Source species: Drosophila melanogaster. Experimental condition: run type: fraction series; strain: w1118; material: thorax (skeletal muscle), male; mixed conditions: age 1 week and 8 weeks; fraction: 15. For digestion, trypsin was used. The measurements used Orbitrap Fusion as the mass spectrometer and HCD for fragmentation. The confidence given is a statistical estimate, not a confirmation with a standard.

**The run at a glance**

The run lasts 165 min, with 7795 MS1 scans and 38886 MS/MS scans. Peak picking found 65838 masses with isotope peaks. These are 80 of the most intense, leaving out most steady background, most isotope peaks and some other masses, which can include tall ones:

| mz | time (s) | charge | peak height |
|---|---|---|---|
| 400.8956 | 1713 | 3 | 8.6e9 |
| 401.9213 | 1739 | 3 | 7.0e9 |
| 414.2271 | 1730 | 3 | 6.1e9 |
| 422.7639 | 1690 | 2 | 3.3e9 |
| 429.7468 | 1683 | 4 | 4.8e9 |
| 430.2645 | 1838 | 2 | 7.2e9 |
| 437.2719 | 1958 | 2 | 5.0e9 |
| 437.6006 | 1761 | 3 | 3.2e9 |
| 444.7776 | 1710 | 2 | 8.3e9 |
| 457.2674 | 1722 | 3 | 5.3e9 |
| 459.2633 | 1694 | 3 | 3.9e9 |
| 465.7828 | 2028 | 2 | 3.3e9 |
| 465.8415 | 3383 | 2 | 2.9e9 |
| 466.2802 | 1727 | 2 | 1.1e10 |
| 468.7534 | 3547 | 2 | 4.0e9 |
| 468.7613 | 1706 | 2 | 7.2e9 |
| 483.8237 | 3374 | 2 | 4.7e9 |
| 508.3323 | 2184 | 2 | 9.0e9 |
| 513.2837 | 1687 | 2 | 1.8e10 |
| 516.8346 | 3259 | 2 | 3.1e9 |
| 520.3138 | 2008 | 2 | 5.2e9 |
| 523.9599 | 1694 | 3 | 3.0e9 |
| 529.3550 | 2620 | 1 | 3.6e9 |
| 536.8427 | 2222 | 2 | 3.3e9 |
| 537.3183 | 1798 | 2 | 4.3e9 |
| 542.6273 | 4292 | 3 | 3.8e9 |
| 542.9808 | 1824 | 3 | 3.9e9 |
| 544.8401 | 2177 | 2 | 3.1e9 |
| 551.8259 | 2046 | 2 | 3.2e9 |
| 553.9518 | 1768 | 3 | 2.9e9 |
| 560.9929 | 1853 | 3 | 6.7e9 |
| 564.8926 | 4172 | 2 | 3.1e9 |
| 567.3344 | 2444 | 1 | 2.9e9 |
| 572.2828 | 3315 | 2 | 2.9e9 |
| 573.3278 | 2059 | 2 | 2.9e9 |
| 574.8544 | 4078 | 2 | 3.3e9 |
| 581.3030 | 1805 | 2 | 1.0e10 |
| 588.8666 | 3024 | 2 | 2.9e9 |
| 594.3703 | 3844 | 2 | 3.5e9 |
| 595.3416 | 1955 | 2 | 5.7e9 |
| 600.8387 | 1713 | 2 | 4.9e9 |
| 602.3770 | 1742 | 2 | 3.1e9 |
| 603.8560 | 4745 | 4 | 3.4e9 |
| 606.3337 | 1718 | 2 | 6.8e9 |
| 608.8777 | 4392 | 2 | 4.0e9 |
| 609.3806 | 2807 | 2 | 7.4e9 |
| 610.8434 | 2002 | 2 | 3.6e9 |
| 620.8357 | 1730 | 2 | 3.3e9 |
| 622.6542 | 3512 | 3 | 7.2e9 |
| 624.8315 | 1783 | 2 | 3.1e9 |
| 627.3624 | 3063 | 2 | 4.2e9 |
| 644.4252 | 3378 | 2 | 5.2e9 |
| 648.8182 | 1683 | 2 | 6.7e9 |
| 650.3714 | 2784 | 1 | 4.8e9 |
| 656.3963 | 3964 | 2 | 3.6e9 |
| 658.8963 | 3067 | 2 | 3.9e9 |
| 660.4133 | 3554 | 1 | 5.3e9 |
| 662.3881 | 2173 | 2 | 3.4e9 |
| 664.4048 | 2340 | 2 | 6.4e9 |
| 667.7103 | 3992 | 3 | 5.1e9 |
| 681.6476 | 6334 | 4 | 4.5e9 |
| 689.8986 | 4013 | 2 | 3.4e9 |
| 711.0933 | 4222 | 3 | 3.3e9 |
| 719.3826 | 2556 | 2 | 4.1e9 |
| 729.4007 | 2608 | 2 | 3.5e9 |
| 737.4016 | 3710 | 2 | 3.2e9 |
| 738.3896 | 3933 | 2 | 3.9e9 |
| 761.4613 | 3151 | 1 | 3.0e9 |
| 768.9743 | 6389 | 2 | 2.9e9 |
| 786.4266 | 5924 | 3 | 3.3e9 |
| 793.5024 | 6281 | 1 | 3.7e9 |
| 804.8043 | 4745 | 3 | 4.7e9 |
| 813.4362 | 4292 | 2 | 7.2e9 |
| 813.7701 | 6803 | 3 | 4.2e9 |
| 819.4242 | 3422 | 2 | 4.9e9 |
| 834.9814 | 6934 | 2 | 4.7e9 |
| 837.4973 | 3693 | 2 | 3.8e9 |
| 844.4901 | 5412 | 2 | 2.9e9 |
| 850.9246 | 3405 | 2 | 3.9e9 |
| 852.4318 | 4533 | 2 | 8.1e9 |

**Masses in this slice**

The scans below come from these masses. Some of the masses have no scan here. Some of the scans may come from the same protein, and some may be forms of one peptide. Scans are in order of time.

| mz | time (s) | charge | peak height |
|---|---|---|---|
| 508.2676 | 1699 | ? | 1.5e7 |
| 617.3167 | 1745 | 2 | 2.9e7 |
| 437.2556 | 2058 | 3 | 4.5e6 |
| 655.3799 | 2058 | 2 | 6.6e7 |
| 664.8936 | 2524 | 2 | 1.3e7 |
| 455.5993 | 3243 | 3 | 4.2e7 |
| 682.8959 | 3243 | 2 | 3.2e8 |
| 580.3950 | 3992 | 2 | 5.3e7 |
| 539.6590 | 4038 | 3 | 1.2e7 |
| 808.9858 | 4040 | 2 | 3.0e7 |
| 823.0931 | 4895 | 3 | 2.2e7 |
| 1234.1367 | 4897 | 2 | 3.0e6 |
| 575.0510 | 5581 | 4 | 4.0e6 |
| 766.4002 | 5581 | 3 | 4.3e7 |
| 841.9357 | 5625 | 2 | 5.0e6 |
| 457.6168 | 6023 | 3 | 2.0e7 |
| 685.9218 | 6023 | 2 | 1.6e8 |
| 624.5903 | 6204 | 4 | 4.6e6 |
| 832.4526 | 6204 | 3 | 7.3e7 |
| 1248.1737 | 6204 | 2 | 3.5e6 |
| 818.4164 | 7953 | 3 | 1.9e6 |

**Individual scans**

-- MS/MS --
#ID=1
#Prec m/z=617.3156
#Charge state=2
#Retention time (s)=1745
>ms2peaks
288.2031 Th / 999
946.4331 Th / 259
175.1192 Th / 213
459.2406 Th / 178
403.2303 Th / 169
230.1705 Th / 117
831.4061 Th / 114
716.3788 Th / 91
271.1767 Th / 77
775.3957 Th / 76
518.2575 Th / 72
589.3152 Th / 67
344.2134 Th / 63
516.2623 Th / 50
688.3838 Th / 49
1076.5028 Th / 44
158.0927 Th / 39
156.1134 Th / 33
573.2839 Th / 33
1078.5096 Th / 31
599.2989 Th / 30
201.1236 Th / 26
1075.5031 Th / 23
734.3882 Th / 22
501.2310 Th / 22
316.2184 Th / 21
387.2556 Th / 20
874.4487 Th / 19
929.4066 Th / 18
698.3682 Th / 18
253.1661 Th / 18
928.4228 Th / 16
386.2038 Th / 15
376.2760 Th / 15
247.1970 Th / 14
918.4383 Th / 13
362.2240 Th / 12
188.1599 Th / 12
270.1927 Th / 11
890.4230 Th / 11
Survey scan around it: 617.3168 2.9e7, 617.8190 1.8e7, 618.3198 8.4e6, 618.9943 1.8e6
Assignments: y1-NH3 = 158.0927 | y1 = 175.1192 | int(TV) = 201.1236 | intact tag = 230.1705 | y2-H2O = 270.1927 | y2-NH3 = 271.1767 | y2 = 288.2031 | a1 = 316.2184 | b1 = 344.2134 | y3-NH3 = 386.2038 | y3 = 403.2303 | b2 = 459.2406 | y4-NH3 = 501.2310 | b3 = 516.2623 | y4 = 518.2575 | b4-H2O = 599.2989 | a5 = 688.3838 | b5-H2O = 698.3682 | b5 = 716.3788 | y7 = 775.3957 | b6 = 831.4061 | y8 = 890.4230 | a7 = 918.4383 | b7-H2O = 928.4228 | b7-NH3 = 929.4066 | b7 = 946.4331
Putative peptide: [TMT6plex]-NDGTVDDIR [very strong]

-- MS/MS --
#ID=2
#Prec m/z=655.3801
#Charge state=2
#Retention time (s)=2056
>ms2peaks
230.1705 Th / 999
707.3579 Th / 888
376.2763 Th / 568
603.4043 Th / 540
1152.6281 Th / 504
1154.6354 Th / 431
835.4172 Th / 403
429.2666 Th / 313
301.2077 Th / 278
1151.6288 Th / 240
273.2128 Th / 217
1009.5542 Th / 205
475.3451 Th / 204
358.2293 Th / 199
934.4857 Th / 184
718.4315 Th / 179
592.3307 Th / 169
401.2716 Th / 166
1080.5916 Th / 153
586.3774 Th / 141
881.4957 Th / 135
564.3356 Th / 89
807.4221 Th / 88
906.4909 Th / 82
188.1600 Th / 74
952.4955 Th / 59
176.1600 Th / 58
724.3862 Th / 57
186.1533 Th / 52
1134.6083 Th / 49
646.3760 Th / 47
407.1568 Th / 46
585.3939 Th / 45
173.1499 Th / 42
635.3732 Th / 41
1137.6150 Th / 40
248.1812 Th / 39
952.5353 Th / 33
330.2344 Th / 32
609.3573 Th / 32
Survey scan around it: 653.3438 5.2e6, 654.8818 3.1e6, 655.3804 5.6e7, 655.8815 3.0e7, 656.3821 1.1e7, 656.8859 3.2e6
Assignments: intact tag = 230.1705 | a1 = 273.2128 | b1 = 301.2077 | a2 = 330.2344 | b2 = 358.2293 | y1 = 376.2763 | a3 = 401.2716 | int(YDQ) = 407.1568 | b3 = 429.2666 | y2 = 475.3451 | a4 = 564.3356 | y3-H2O = 585.3939 | y3-NH3 = 586.3774 | b4 = 592.3307 | y3 = 603.4043 | p-H2O 2+ = 646.3760 | b5 = 707.3579 | y4 = 718.4315 | a6 = 807.4221 | b6 = 835.4172 | y5 = 881.4957 | a7 = 906.4909 | b7 = 934.4857 | y6 = 952.5353 | y7 = 1009.5542
Putative peptide: [TMT6plex]-AGAYDQVK[TMT6plex] [very strong]

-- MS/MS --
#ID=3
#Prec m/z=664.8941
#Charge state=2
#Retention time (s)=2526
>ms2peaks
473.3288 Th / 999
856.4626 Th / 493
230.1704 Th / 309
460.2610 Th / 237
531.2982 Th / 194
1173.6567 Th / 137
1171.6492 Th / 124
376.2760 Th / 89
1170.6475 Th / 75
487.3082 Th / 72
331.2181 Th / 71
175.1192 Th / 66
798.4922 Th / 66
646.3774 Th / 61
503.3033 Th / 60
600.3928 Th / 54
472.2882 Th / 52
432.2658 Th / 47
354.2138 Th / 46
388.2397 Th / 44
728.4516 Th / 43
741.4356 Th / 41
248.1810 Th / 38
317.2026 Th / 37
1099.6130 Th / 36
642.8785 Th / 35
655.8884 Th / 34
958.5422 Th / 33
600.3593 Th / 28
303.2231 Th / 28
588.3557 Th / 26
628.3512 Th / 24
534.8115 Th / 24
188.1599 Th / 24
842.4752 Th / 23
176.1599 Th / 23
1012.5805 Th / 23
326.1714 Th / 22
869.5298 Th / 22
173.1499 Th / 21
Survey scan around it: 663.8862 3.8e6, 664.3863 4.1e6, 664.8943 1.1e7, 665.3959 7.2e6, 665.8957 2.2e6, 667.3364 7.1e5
Assignments: y1 = 175.1192 | intact tag = 230.1704 | b1 = 317.2026 | y3-NH3 = 354.2138 | b2 = 388.2397 | y4 = 472.2882 | b3 = 487.3082 | b4 = 600.3928 | p-H2O 2+ = 655.8884 | b5 = 728.4516 | y7 = 842.4752 | b7 = 958.5422 | y9 = 1012.5805
Putative peptide: [TMT6plex]-SAVLQETPVR [strong]

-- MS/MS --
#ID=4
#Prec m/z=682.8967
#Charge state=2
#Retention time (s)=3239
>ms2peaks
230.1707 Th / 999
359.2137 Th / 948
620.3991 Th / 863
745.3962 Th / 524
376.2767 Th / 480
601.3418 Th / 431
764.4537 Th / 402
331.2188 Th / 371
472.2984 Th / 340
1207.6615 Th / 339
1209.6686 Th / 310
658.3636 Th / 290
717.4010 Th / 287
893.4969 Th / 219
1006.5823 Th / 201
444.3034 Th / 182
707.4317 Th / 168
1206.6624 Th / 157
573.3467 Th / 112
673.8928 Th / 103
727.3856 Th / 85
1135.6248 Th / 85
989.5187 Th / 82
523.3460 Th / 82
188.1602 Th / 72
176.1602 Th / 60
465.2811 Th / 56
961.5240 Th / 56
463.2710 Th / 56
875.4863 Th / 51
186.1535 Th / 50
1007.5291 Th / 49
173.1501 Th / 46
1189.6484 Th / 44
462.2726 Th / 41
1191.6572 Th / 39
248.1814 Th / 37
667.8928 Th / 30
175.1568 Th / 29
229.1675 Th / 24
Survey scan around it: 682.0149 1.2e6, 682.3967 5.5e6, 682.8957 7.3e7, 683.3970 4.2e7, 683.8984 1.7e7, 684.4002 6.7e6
Assignments: intact tag = 230.1707 | a1 = 331.2188 | b1 = 359.2137 | y1 = 376.2767 | a2 = 444.3034 | b2 = 472.2984 | y2 = 523.3460 | a3 = 573.3467 | b3 = 601.3418 | y3 = 620.3991 | b4 = 658.3636 | p-H2O 2+ = 673.8928 | y4 = 707.4317 | a5 = 717.4010 | b5-H2O = 727.3856 | b5 = 745.3962 | y5 = 764.4537 | y6-H2O = 875.4863 | y6 = 893.4969 | a7 = 961.5240 | b7 = 989.5187 | y7 = 1006.5823
Putative peptide: [TMT6plex]-EIEGSPFK[TMT6plex] [very strong]

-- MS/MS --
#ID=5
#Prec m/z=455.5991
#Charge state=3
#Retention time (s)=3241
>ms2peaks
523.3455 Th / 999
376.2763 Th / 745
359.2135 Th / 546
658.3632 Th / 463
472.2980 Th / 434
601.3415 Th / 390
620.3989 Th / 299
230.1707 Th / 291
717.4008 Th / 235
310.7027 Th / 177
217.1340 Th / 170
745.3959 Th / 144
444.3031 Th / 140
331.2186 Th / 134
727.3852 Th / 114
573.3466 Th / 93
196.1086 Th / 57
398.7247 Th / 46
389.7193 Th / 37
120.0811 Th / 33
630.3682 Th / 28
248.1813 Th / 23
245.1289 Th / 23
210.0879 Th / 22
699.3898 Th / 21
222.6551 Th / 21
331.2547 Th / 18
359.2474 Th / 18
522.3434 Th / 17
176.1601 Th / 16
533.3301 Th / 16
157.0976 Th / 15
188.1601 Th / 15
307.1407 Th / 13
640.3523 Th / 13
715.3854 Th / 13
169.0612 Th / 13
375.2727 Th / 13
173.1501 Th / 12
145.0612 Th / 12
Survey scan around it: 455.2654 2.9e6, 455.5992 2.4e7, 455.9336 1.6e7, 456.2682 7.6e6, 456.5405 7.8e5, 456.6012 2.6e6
The same neutral mass as scan 4, in a different charge state and at about the same time. Recurring here: scan 4's b1, b2, b3, b4, b5, y1, y2 and y3.
Assignments: Imm-F = 120.0811 | int(GS) = 145.0612 | int(PF-CO) = 217.1340 | intact tag = 230.1707 | int(PF) = 245.1289 | y3 2+ = 310.7027 | a1 = 331.2186 | b1 = 359.2135 | y1-NH3 = 359.2474 | y1 = 376.2763 | a2 = 444.3031 | b2 = 472.2980 | y2 = 523.3455 | a3 = 573.3466 | b3 = 601.3415 | y3 = 620.3989 | a4 = 630.3682 | b4-H2O = 640.3523 | b4 = 658.3632 | a5 = 717.4008 | b5-H2O = 727.3852 | b5 = 745.3959
Putative peptide: [TMT6plex]-EIEGSPFK[TMT6plex] [very strong]

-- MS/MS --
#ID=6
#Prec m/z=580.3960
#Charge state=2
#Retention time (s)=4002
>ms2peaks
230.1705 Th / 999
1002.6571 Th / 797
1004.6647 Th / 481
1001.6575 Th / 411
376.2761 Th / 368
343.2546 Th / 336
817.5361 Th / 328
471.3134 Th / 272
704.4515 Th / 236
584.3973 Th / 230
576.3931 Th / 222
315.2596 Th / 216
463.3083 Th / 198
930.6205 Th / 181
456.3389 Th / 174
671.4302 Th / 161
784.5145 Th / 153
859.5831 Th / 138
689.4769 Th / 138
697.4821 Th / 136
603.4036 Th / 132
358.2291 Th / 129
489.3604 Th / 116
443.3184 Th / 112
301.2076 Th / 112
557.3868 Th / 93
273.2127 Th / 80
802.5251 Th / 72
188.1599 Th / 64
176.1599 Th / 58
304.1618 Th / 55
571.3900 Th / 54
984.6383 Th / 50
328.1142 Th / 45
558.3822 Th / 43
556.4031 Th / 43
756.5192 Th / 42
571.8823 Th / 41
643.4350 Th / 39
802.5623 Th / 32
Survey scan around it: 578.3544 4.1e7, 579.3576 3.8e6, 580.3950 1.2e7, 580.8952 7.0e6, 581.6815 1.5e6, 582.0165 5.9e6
Assignments: intact tag = 230.1705 | a1 = 273.2127 | b1 = 301.2076 | b2 = 358.2291 | y1 = 376.2761 | a3 = 443.3184 | y2 = 463.3083 | b3 = 471.3134 | a4 = 556.4031 | y3-H2O = 558.3822 | p-H2O 2+ = 571.3900 | p-NH3 2+ = 571.8823 | y3 = 576.3931 | b4 = 584.3973 | y4 = 689.4769 | b5 = 697.4821 | a6 = 756.5192 | b6 = 784.5145 | y5 = 802.5623 | y6 = 859.5831
Putative peptide: [TMT6plex]-AGLILSK[TMT6plex] [very strong]

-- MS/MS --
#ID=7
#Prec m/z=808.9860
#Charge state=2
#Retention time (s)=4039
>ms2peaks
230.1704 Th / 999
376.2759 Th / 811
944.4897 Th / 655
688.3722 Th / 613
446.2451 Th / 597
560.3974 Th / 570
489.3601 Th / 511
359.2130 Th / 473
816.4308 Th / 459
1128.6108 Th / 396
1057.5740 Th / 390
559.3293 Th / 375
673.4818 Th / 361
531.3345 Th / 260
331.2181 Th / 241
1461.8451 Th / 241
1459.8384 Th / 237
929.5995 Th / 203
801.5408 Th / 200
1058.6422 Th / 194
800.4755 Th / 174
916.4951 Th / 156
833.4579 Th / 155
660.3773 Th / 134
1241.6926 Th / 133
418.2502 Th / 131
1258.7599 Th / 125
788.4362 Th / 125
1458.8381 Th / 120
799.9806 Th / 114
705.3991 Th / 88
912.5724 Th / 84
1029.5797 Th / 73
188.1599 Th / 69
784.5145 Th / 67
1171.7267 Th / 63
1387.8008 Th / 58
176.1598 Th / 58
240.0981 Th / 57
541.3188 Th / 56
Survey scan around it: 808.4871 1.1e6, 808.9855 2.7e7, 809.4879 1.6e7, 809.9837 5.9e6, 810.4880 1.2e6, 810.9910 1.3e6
Assignments: intact tag = 230.1704 | a1 = 331.2181 | b1 = 359.2130 | y1 = 376.2759 | a2 = 418.2502 | b2 = 446.2451 | y2 = 489.3601 | a3 = 531.3345 | b3-H2O = 541.3188 | b3 = 559.3293 | y3 = 560.3974 | a4 = 660.3773 | y4 = 673.4818 | b4 = 688.3722 | y5-NH3 = 784.5145 | a5 = 788.4362 | p-H2O 2+ = 799.9806 | p-NH3 2+ = 800.4755 | y5 = 801.5408 | b5 = 816.4308 | y6-NH3 = 912.5724 | a6 = 916.4951 | y6 = 929.5995 | b6 = 944.4897 | a7 = 1029.5797 | b7 = 1057.5740 | y7 = 1058.6422 | b8 = 1128.6108 | y8 = 1171.7267 | b9 = 1241.6926 | y9 = 1258.7599
Putative peptide: [TMT6plex]-ESIEQQLALK[TMT6plex] [very strong]

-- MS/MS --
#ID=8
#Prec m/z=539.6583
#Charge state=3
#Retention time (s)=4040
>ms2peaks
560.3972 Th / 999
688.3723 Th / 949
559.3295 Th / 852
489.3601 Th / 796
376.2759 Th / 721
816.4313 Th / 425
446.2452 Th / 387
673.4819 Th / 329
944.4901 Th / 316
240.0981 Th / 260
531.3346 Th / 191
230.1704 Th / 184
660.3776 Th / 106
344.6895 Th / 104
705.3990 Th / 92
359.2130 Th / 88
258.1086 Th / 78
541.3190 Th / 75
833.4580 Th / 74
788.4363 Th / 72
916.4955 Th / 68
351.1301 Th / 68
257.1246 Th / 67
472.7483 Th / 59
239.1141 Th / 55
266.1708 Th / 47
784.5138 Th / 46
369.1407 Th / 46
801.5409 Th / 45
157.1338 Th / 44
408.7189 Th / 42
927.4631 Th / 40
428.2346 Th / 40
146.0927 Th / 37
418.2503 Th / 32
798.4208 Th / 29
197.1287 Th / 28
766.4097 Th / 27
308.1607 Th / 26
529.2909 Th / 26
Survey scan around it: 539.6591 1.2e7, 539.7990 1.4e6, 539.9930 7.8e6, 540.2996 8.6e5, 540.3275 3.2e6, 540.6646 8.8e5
Same neutral mass as scan 7, at another charge and at about the same time. The peaks in common include that scan's b4, b5, b6, y1, y2, y3, y4 and y5.
Assignments: intact tag = 230.1704 | int(EQ-H2O) = 240.0981 | int(QQ) = 257.1246 | int(EQ) = 258.1086 | b1 = 359.2130 | y1 = 376.2759 | a2 = 418.2503 | b2-H2O = 428.2346 | b2 = 446.2452 | y2 = 489.3601 | a3 = 531.3346 | b3-H2O = 541.3190 | b3 = 559.3295 | y3 = 560.3972 | a4 = 660.3776 | y4 = 673.4819 | b4 = 688.3723 | y5-NH3 = 784.5138 | a5 = 788.4363 | b5-H2O = 798.4208 | y5 = 801.5409 | b5 = 816.4313 | a6 = 916.4955 | b6-NH3 = 927.4631 | b6 = 944.4901
Putative peptide: [TMT6plex]-ESIEQQLALK[TMT6plex] [very strong]

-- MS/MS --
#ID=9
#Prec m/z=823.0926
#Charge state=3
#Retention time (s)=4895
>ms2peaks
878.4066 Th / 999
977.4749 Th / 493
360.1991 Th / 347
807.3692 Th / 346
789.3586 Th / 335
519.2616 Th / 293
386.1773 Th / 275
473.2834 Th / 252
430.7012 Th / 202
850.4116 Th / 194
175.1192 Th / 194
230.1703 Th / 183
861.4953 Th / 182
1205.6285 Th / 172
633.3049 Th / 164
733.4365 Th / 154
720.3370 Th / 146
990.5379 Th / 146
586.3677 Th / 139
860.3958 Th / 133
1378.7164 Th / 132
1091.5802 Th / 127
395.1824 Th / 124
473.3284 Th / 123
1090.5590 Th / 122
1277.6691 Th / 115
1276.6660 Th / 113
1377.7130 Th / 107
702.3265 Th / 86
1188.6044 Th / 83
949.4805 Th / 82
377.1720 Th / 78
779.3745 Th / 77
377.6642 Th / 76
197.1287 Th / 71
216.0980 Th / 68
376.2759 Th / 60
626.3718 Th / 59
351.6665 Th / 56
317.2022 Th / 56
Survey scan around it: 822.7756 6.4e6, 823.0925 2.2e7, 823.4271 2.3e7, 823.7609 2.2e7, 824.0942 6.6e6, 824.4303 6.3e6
Assignments: y1 = 175.1192 | int(NT) = 216.0980 | intact tag = 230.1703 | b1 = 317.2022 | y3 = 360.1991 | y4 = 473.2834 | b3 = 519.2616 | y5 = 586.3677 | b4 = 633.3049 | b5-H2O = 702.3265 | b5 = 720.3370 | y6 = 733.4365 | a6 = 779.3745 | b6-H2O = 789.3586 | b6 = 807.3692 | a7 = 850.4116 | b7-H2O = 860.3958 | y7 = 861.4953 | b7 = 878.4066 | a8 = 949.4805 | b8 = 977.4749 | y8 = 990.5379 | b9 = 1090.5590 | y9 = 1091.5802 | y10-NH3 = 1188.6044 | y10 = 1205.6285 | y11 = 1276.6660 | y11 M+1 = 1277.6691 | y12 = 1377.7130 | y12 M+1 = 1378.7164
Putative peptide: [TMT6plex]-SSDNSSAVLTANTEQFIIGQR [very strong]

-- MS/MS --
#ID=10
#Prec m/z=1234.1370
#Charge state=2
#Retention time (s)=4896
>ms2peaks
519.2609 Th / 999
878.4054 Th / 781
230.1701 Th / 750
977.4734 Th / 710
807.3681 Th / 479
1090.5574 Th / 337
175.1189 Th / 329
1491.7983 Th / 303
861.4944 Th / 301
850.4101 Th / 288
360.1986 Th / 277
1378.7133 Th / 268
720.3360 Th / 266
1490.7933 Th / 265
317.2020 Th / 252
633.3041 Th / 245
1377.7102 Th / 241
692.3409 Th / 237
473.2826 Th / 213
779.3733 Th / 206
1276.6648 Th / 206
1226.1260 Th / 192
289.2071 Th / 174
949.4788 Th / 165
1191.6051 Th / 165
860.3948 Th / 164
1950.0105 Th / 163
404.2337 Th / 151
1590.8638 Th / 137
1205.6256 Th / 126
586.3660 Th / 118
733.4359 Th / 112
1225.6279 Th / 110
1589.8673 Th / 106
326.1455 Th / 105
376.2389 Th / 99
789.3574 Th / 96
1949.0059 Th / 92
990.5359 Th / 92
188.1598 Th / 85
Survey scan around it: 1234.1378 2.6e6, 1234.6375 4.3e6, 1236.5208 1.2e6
The same neutral mass as scan 9, in a different charge state and at about the same time. Recurring here: that scan's y4, y5, y6, y7, y8, y10, y11 and y12.
Assignments: y1 = 175.1189 | intact tag = 230.1701 | a1 = 289.2071 | b1 = 317.2020 | y3 = 360.1986 | a2 = 376.2389 | b2 = 404.2337 | y4 = 473.2826 | b3 = 519.2609 | y5 = 586.3660 | b4 = 633.3041 | a5 = 692.3409 | b5 = 720.3360 | y6 = 733.4359 | a6 = 779.3733 | b6-H2O = 789.3574 | b6 = 807.3681 | a7 = 850.4101 | b7-H2O = 860.3948 | y7 = 861.4944 | b7 = 878.4054 | a8 = 949.4788 | b8 = 977.4734 | y8 = 990.5359 | b9 = 1090.5574 | b10 = 1191.6051 | y10 = 1205.6256 | p-NH3 2+ = 1225.6279 | p-NH3 2+ M+1 = 1226.1260 | y11 = 1276.6648 | y12 = 1377.7102 | y12 M+1 = 1378.7133 | y13 = 1490.7933 | y13 M+1 = 1491.7983 | y14 = 1589.8673 | y14 M+1 = 1590.8638 | y18 = 1949.0059 | y18 M+1 = 1950.0105
Putative peptide: [TMT6plex]-SSDNSSAVLTANTEQFIIGQR [very strong]

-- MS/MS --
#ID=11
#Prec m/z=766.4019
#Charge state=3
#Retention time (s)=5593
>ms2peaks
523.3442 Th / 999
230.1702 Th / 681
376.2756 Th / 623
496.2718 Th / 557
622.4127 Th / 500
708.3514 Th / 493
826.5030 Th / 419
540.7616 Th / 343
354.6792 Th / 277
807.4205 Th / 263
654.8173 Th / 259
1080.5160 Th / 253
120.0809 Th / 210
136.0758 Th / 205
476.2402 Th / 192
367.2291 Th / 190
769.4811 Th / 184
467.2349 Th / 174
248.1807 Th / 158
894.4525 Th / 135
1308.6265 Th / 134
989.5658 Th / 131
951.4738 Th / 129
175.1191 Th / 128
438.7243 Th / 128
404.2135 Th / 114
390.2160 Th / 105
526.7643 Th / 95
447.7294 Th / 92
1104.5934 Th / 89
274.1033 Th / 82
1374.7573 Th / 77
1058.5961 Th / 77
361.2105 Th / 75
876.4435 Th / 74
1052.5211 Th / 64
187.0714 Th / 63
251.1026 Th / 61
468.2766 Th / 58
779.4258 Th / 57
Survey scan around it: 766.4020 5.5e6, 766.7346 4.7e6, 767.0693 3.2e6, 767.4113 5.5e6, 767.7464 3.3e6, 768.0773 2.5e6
Assignments: Imm-F = 120.0809 | Imm-Y = 136.0758 | int(GE) = 187.0714 | intact tag = 230.1702 | int(SGE) = 274.1033 | b4 2+ = 354.6792 | b1 = 367.2291 | y1 = 376.2756 | b5 2+ = 404.2135 | b6-H2O 2+ = 438.7243 | b6 2+ = 447.7294 | b7-H2O 2+ = 467.2349 | a2 = 468.2766 | b7 2+ = 476.2402 | b2 = 496.2718 | y2 = 523.3442 | b8 2+ = 540.7616 | y3 = 622.4127 | b10 2+ = 654.8173 | b4 = 708.3514 | y4 = 769.4811 | a5 = 779.4258 | b5 = 807.4205 | y5 = 826.5030 | b6-H2O = 876.4435 | b6 = 894.4525 | b7 = 951.4738 | y6 = 989.5658 | a8 = 1052.5211 | b8 = 1080.5160 | y7 = 1104.5934 | b10 = 1308.6265
Putative peptide: [TMT6plex]-HEPDVSGELDYGFVFK[TMT6plex] [very strong]

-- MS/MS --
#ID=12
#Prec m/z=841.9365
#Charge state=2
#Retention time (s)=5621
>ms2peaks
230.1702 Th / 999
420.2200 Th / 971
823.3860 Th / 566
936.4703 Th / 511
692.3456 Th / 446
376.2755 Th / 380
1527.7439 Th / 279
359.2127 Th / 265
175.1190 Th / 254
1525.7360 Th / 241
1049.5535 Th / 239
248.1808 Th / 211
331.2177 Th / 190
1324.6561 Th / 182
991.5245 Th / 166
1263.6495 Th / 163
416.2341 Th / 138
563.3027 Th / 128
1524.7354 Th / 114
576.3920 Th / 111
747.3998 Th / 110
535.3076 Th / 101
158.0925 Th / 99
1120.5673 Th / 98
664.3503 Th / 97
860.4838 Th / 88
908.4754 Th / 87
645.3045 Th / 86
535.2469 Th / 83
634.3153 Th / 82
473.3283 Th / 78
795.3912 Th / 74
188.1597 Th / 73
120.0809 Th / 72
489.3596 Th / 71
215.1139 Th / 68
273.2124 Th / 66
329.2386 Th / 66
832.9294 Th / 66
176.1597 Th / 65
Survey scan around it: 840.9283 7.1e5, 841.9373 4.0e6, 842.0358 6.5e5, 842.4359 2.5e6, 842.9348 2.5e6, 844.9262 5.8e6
Assignments: Imm-F = 120.0809 | y1-NH3 = 158.0925 | y1 = 175.1190 | y2-NH3 = 215.1139 | intact tag = 230.1702 | a1 = 331.2177 | b1 = 359.2127 | b2 = 416.2341 | y4 = 420.2200 | y5 = 535.2469 | a3 = 535.3076 | b3 = 563.3027 | y6 = 634.3153 | a4 = 664.3503 | b4 = 692.3456 | y7 = 747.3998 | a5 = 795.3912 | b5 = 823.3860 | p-H2O 2+ = 832.9294 | y8 = 860.4838 | a6 = 908.4754 | b6 = 936.4703 | y9 = 991.5245 | b7 = 1049.5535 | y10 = 1120.5673 | b9 = 1263.6495 | y12 = 1324.6561
Putative peptide: [TMT6plex]-EGFEMIIVDTSGR [very strong]

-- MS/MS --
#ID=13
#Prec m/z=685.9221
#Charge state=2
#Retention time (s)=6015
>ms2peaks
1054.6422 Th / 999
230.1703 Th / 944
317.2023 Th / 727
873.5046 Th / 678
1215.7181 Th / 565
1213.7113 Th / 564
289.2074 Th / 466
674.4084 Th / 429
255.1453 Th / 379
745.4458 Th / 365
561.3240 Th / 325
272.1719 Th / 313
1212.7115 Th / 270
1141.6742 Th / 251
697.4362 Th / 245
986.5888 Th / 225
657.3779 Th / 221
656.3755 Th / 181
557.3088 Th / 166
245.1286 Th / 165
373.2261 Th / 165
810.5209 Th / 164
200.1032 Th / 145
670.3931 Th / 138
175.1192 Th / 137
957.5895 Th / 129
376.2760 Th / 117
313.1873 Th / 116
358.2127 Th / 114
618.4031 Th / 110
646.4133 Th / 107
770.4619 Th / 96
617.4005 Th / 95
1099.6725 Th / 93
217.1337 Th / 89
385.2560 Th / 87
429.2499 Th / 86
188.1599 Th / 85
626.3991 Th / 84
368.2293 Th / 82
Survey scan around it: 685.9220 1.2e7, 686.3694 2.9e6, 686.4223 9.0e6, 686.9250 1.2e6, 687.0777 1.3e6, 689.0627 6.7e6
Assignments: y1 = 175.1192 | int(AQ) = 200.1032 | int(PF-CO) = 217.1337 | intact tag = 230.1703 | int(PF) = 245.1286 | y2-NH3 = 255.1453 | y2 = 272.1719 | a1 = 289.2074 | int(IAQ) = 313.1873 | b1 = 317.2023 | int(PFI) = 358.2127 | y3-NH3 = 368.2293 | y3 = 385.2560 | int(PFIA) = 429.2499 | int(PFIAQ) = 557.3088 | b3 = 561.3240 | y5 = 626.3991 | a4 = 646.4133 | int(PFIAQI) = 670.3931 | b4 = 674.4084 | y6 = 697.4362 | b5 = 745.4458 | y7 = 810.5209 | b6 = 873.5046 | y8 = 957.5895 | b7 = 986.5888 | y9 = 1054.6422 | b8 = 1099.6725
Putative peptide: [TMT6plex]-SPFIAQILPR [very strong]

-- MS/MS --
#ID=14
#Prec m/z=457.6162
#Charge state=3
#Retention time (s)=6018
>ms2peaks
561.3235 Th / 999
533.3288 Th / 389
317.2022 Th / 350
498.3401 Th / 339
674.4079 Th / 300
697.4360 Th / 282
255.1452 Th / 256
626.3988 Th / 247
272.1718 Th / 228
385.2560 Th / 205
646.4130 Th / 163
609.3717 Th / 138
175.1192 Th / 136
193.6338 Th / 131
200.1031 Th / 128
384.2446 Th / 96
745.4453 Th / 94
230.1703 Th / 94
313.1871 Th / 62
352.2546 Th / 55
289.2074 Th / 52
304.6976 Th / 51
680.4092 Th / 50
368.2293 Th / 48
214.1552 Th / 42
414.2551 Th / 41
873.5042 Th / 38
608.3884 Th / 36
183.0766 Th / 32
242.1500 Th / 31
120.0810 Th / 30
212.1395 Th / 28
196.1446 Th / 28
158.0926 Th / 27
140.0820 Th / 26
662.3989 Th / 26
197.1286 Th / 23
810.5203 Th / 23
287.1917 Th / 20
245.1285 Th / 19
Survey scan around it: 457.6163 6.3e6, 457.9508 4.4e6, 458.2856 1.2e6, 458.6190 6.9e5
The same neutral mass as scan 13, at another charge and at about the same time. The peaks in common include scan 13's b5, b6, y1, y2, y3, y5, y6 and y7.
Assignments: Imm-F = 120.0810 | y1-NH3 = 158.0926 | y1 = 175.1192 | int(AQ) = 200.1031 | int(QI-CO) = 214.1552 | intact tag = 230.1703 | int(QI) = 242.1500 | int(PF) = 245.1285 | y2-NH3 = 255.1452 | y2 = 272.1718 | a1 = 289.2074 | int(IAQ) = 313.1871 | b1 = 317.2022 | y3-NH3 = 368.2293 | y3 = 385.2560 | b2 = 414.2551 | y4 = 498.3401 | a3 = 533.3288 | b3 = 561.3235 | y5-NH3 = 609.3717 | y5 = 626.3988 | a4 = 646.4130 | b4 = 674.4079 | y6-NH3 = 680.4092 | y6 = 697.4360 | b5 = 745.4453 | y7 = 810.5203 | b6 = 873.5042
Putative peptide: [TMT6plex]-SPFIAQILPR [very strong]

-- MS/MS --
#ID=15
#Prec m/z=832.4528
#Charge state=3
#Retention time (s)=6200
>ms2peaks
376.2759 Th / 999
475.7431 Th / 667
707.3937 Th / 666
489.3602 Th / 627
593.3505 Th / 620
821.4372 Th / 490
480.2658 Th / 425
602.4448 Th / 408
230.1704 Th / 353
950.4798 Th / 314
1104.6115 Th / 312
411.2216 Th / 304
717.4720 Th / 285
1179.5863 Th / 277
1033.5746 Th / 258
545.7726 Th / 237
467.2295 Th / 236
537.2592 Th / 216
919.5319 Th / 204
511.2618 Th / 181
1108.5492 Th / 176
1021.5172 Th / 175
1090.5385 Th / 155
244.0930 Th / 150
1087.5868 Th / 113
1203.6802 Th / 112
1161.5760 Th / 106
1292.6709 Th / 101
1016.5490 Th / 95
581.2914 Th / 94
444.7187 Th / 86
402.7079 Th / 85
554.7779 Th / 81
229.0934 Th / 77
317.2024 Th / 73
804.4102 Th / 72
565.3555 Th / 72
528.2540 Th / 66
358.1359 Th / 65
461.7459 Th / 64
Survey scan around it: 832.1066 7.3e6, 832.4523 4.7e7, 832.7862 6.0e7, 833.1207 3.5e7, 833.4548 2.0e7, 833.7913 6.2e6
Assignments: int(NN) = 229.0934 | intact tag = 230.1704 | int(NE) = 244.0930 | b1 = 317.2024 | int(NNE) = 358.1359 | y1 = 376.2759 | b2 = 480.2658 | y2 = 489.3602 | a3 = 565.3555 | b3 = 593.3505 | y3 = 602.4448 | b4 = 707.3937 | y4 = 717.4720 | b5-NH3 = 804.4102 | b5 = 821.4372 | y6 = 919.5319 | b6 = 950.4798 | y7-NH3 = 1016.5490 | b7 = 1021.5172 | y7 = 1033.5746 | y8-NH3 = 1087.5868 | b8-H2O = 1090.5385 | y8 = 1104.6115 | b8 = 1108.5492 | b9-H2O = 1161.5760 | b9 = 1179.5863 | y9 = 1203.6802 | b10 = 1292.6709
Putative peptide: [TMT6plex]-SYINNEASALVANSDDLLK[TMT6plex] [very strong]

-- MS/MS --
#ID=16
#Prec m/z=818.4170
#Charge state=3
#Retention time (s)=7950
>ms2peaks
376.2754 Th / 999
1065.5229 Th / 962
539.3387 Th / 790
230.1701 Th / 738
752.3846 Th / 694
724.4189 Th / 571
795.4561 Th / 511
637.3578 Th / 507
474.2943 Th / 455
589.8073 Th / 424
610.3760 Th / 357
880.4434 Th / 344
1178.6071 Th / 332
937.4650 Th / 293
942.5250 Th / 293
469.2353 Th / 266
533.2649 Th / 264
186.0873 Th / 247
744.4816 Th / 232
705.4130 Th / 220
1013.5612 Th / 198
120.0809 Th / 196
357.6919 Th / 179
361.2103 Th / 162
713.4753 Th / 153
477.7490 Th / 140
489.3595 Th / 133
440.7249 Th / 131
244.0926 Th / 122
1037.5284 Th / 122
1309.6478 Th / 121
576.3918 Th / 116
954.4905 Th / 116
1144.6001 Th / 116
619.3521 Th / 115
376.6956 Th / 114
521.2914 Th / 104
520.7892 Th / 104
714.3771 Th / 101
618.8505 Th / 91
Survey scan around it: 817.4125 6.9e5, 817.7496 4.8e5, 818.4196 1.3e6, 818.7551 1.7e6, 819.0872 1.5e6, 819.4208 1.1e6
Assignments: Imm-F = 120.0809 | int(QG) = 186.0873 | intact tag = 230.1701 | int(DQ) = 244.0926 | b1 = 361.2103 | y1 = 376.2754 | b2 = 474.2943 | y2 = 539.3387 | y3 = 610.3760 | b3-H2O = 619.3521 | b3 = 637.3578 | y4 = 724.4189 | b4 = 752.3846 | y5 = 795.4561 | b5 = 880.4434 | b6 = 937.4650 | y6 = 942.5250 | y7 = 1013.5612 | a7 = 1037.5284 | b7 = 1065.5229 | y8 = 1144.6001 | b8 = 1178.6071 | b9 = 1309.6478
Putative peptide: [TMT6plex]-MLYDQGQLMMAFANAYK[TMT6plex] [very strong]

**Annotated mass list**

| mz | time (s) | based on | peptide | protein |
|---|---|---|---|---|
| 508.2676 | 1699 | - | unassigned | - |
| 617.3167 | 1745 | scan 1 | [TMT6plex]-NDGTVDDIR | CLIP-190 |
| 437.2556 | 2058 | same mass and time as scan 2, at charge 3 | [TMT6plex]-AGAYDQVK[TMT6plex] | Srp54k |
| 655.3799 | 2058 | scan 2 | [TMT6plex]-AGAYDQVK[TMT6plex] | Srp54k |
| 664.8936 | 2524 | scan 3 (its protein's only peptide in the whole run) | [TMT6plex]-SAVLQETPVR | Solute carrier family 66 member 2 (M9PEZ6) (rests on one peptide) |
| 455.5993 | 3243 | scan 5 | [TMT6plex]-EIEGSPFK[TMT6plex] | cher |
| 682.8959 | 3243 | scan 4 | [TMT6plex]-EIEGSPFK[TMT6plex] | cher |
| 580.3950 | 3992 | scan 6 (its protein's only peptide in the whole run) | [TMT6plex]-AGLILSK[TMT6plex] | didum (rests on one peptide) |
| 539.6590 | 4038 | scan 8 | [TMT6plex]-ESIEQQLALK[TMT6plex] | CLIP-190 |
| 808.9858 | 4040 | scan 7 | [TMT6plex]-ESIEQQLALK[TMT6plex] | CLIP-190 |
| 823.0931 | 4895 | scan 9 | [TMT6plex]-SSDNSSAVLTANTEQFIIGQR | a variant or close relative of CLIP-190 |
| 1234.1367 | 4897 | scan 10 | [TMT6plex]-SSDNSSAVLTANTEQFIIGQR | a variant or close relative of CLIP-190 |
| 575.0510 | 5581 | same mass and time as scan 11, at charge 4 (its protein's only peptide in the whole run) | [TMT6plex]-HEPDVSGELDYGFVFK[TMT6plex] | Gip (rests on one peptide) |
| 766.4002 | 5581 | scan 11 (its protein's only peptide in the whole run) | [TMT6plex]-HEPDVSGELDYGFVFK[TMT6plex] | Gip (rests on one peptide) |
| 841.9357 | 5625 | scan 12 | [TMT6plex]-EGFEMIIVDTSGR | Srp54k |
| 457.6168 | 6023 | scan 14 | [TMT6plex]-SPFIAQILPR | cher |
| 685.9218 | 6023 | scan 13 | [TMT6plex]-SPFIAQILPR | cher |
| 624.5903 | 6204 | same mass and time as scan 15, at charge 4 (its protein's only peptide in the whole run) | [TMT6plex]-SYINNEASALVANSDDLLK[TMT6plex] | Ms (rests on one peptide) |
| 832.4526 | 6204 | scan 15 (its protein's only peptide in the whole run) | [TMT6plex]-SYINNEASALVANSDDLLK[TMT6plex] | Ms (rests on one peptide) |
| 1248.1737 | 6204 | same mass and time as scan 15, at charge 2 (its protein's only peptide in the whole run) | [TMT6plex]-SYINNEASALVANSDDLLK[TMT6plex] | Ms (rests on one peptide) |
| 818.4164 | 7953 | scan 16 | [TMT6plex]-MLYDQGQLMMAFANAYK[TMT6plex] | RE10908p (Q5BIA9) |

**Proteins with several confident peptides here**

- Scans 1, 7, 8, 9 and 10: 3 peptides of Restin homolog (CLIP-190, Q9VJE5) or of its close relatives.
- Scans 2 and 12: 2 peptides of Signal recognition particle 54 kDa protein (Srp54k, Q8T3P8). These scans cover residues 142-149 and 182-194 of its 569 residues.
- Scans 4, 5, 13 and 14: 2 peptides of Filamin-A (cher, Q9VEN1). These scans cover residues 629-638 and 1207-1214 of its 2210 residues.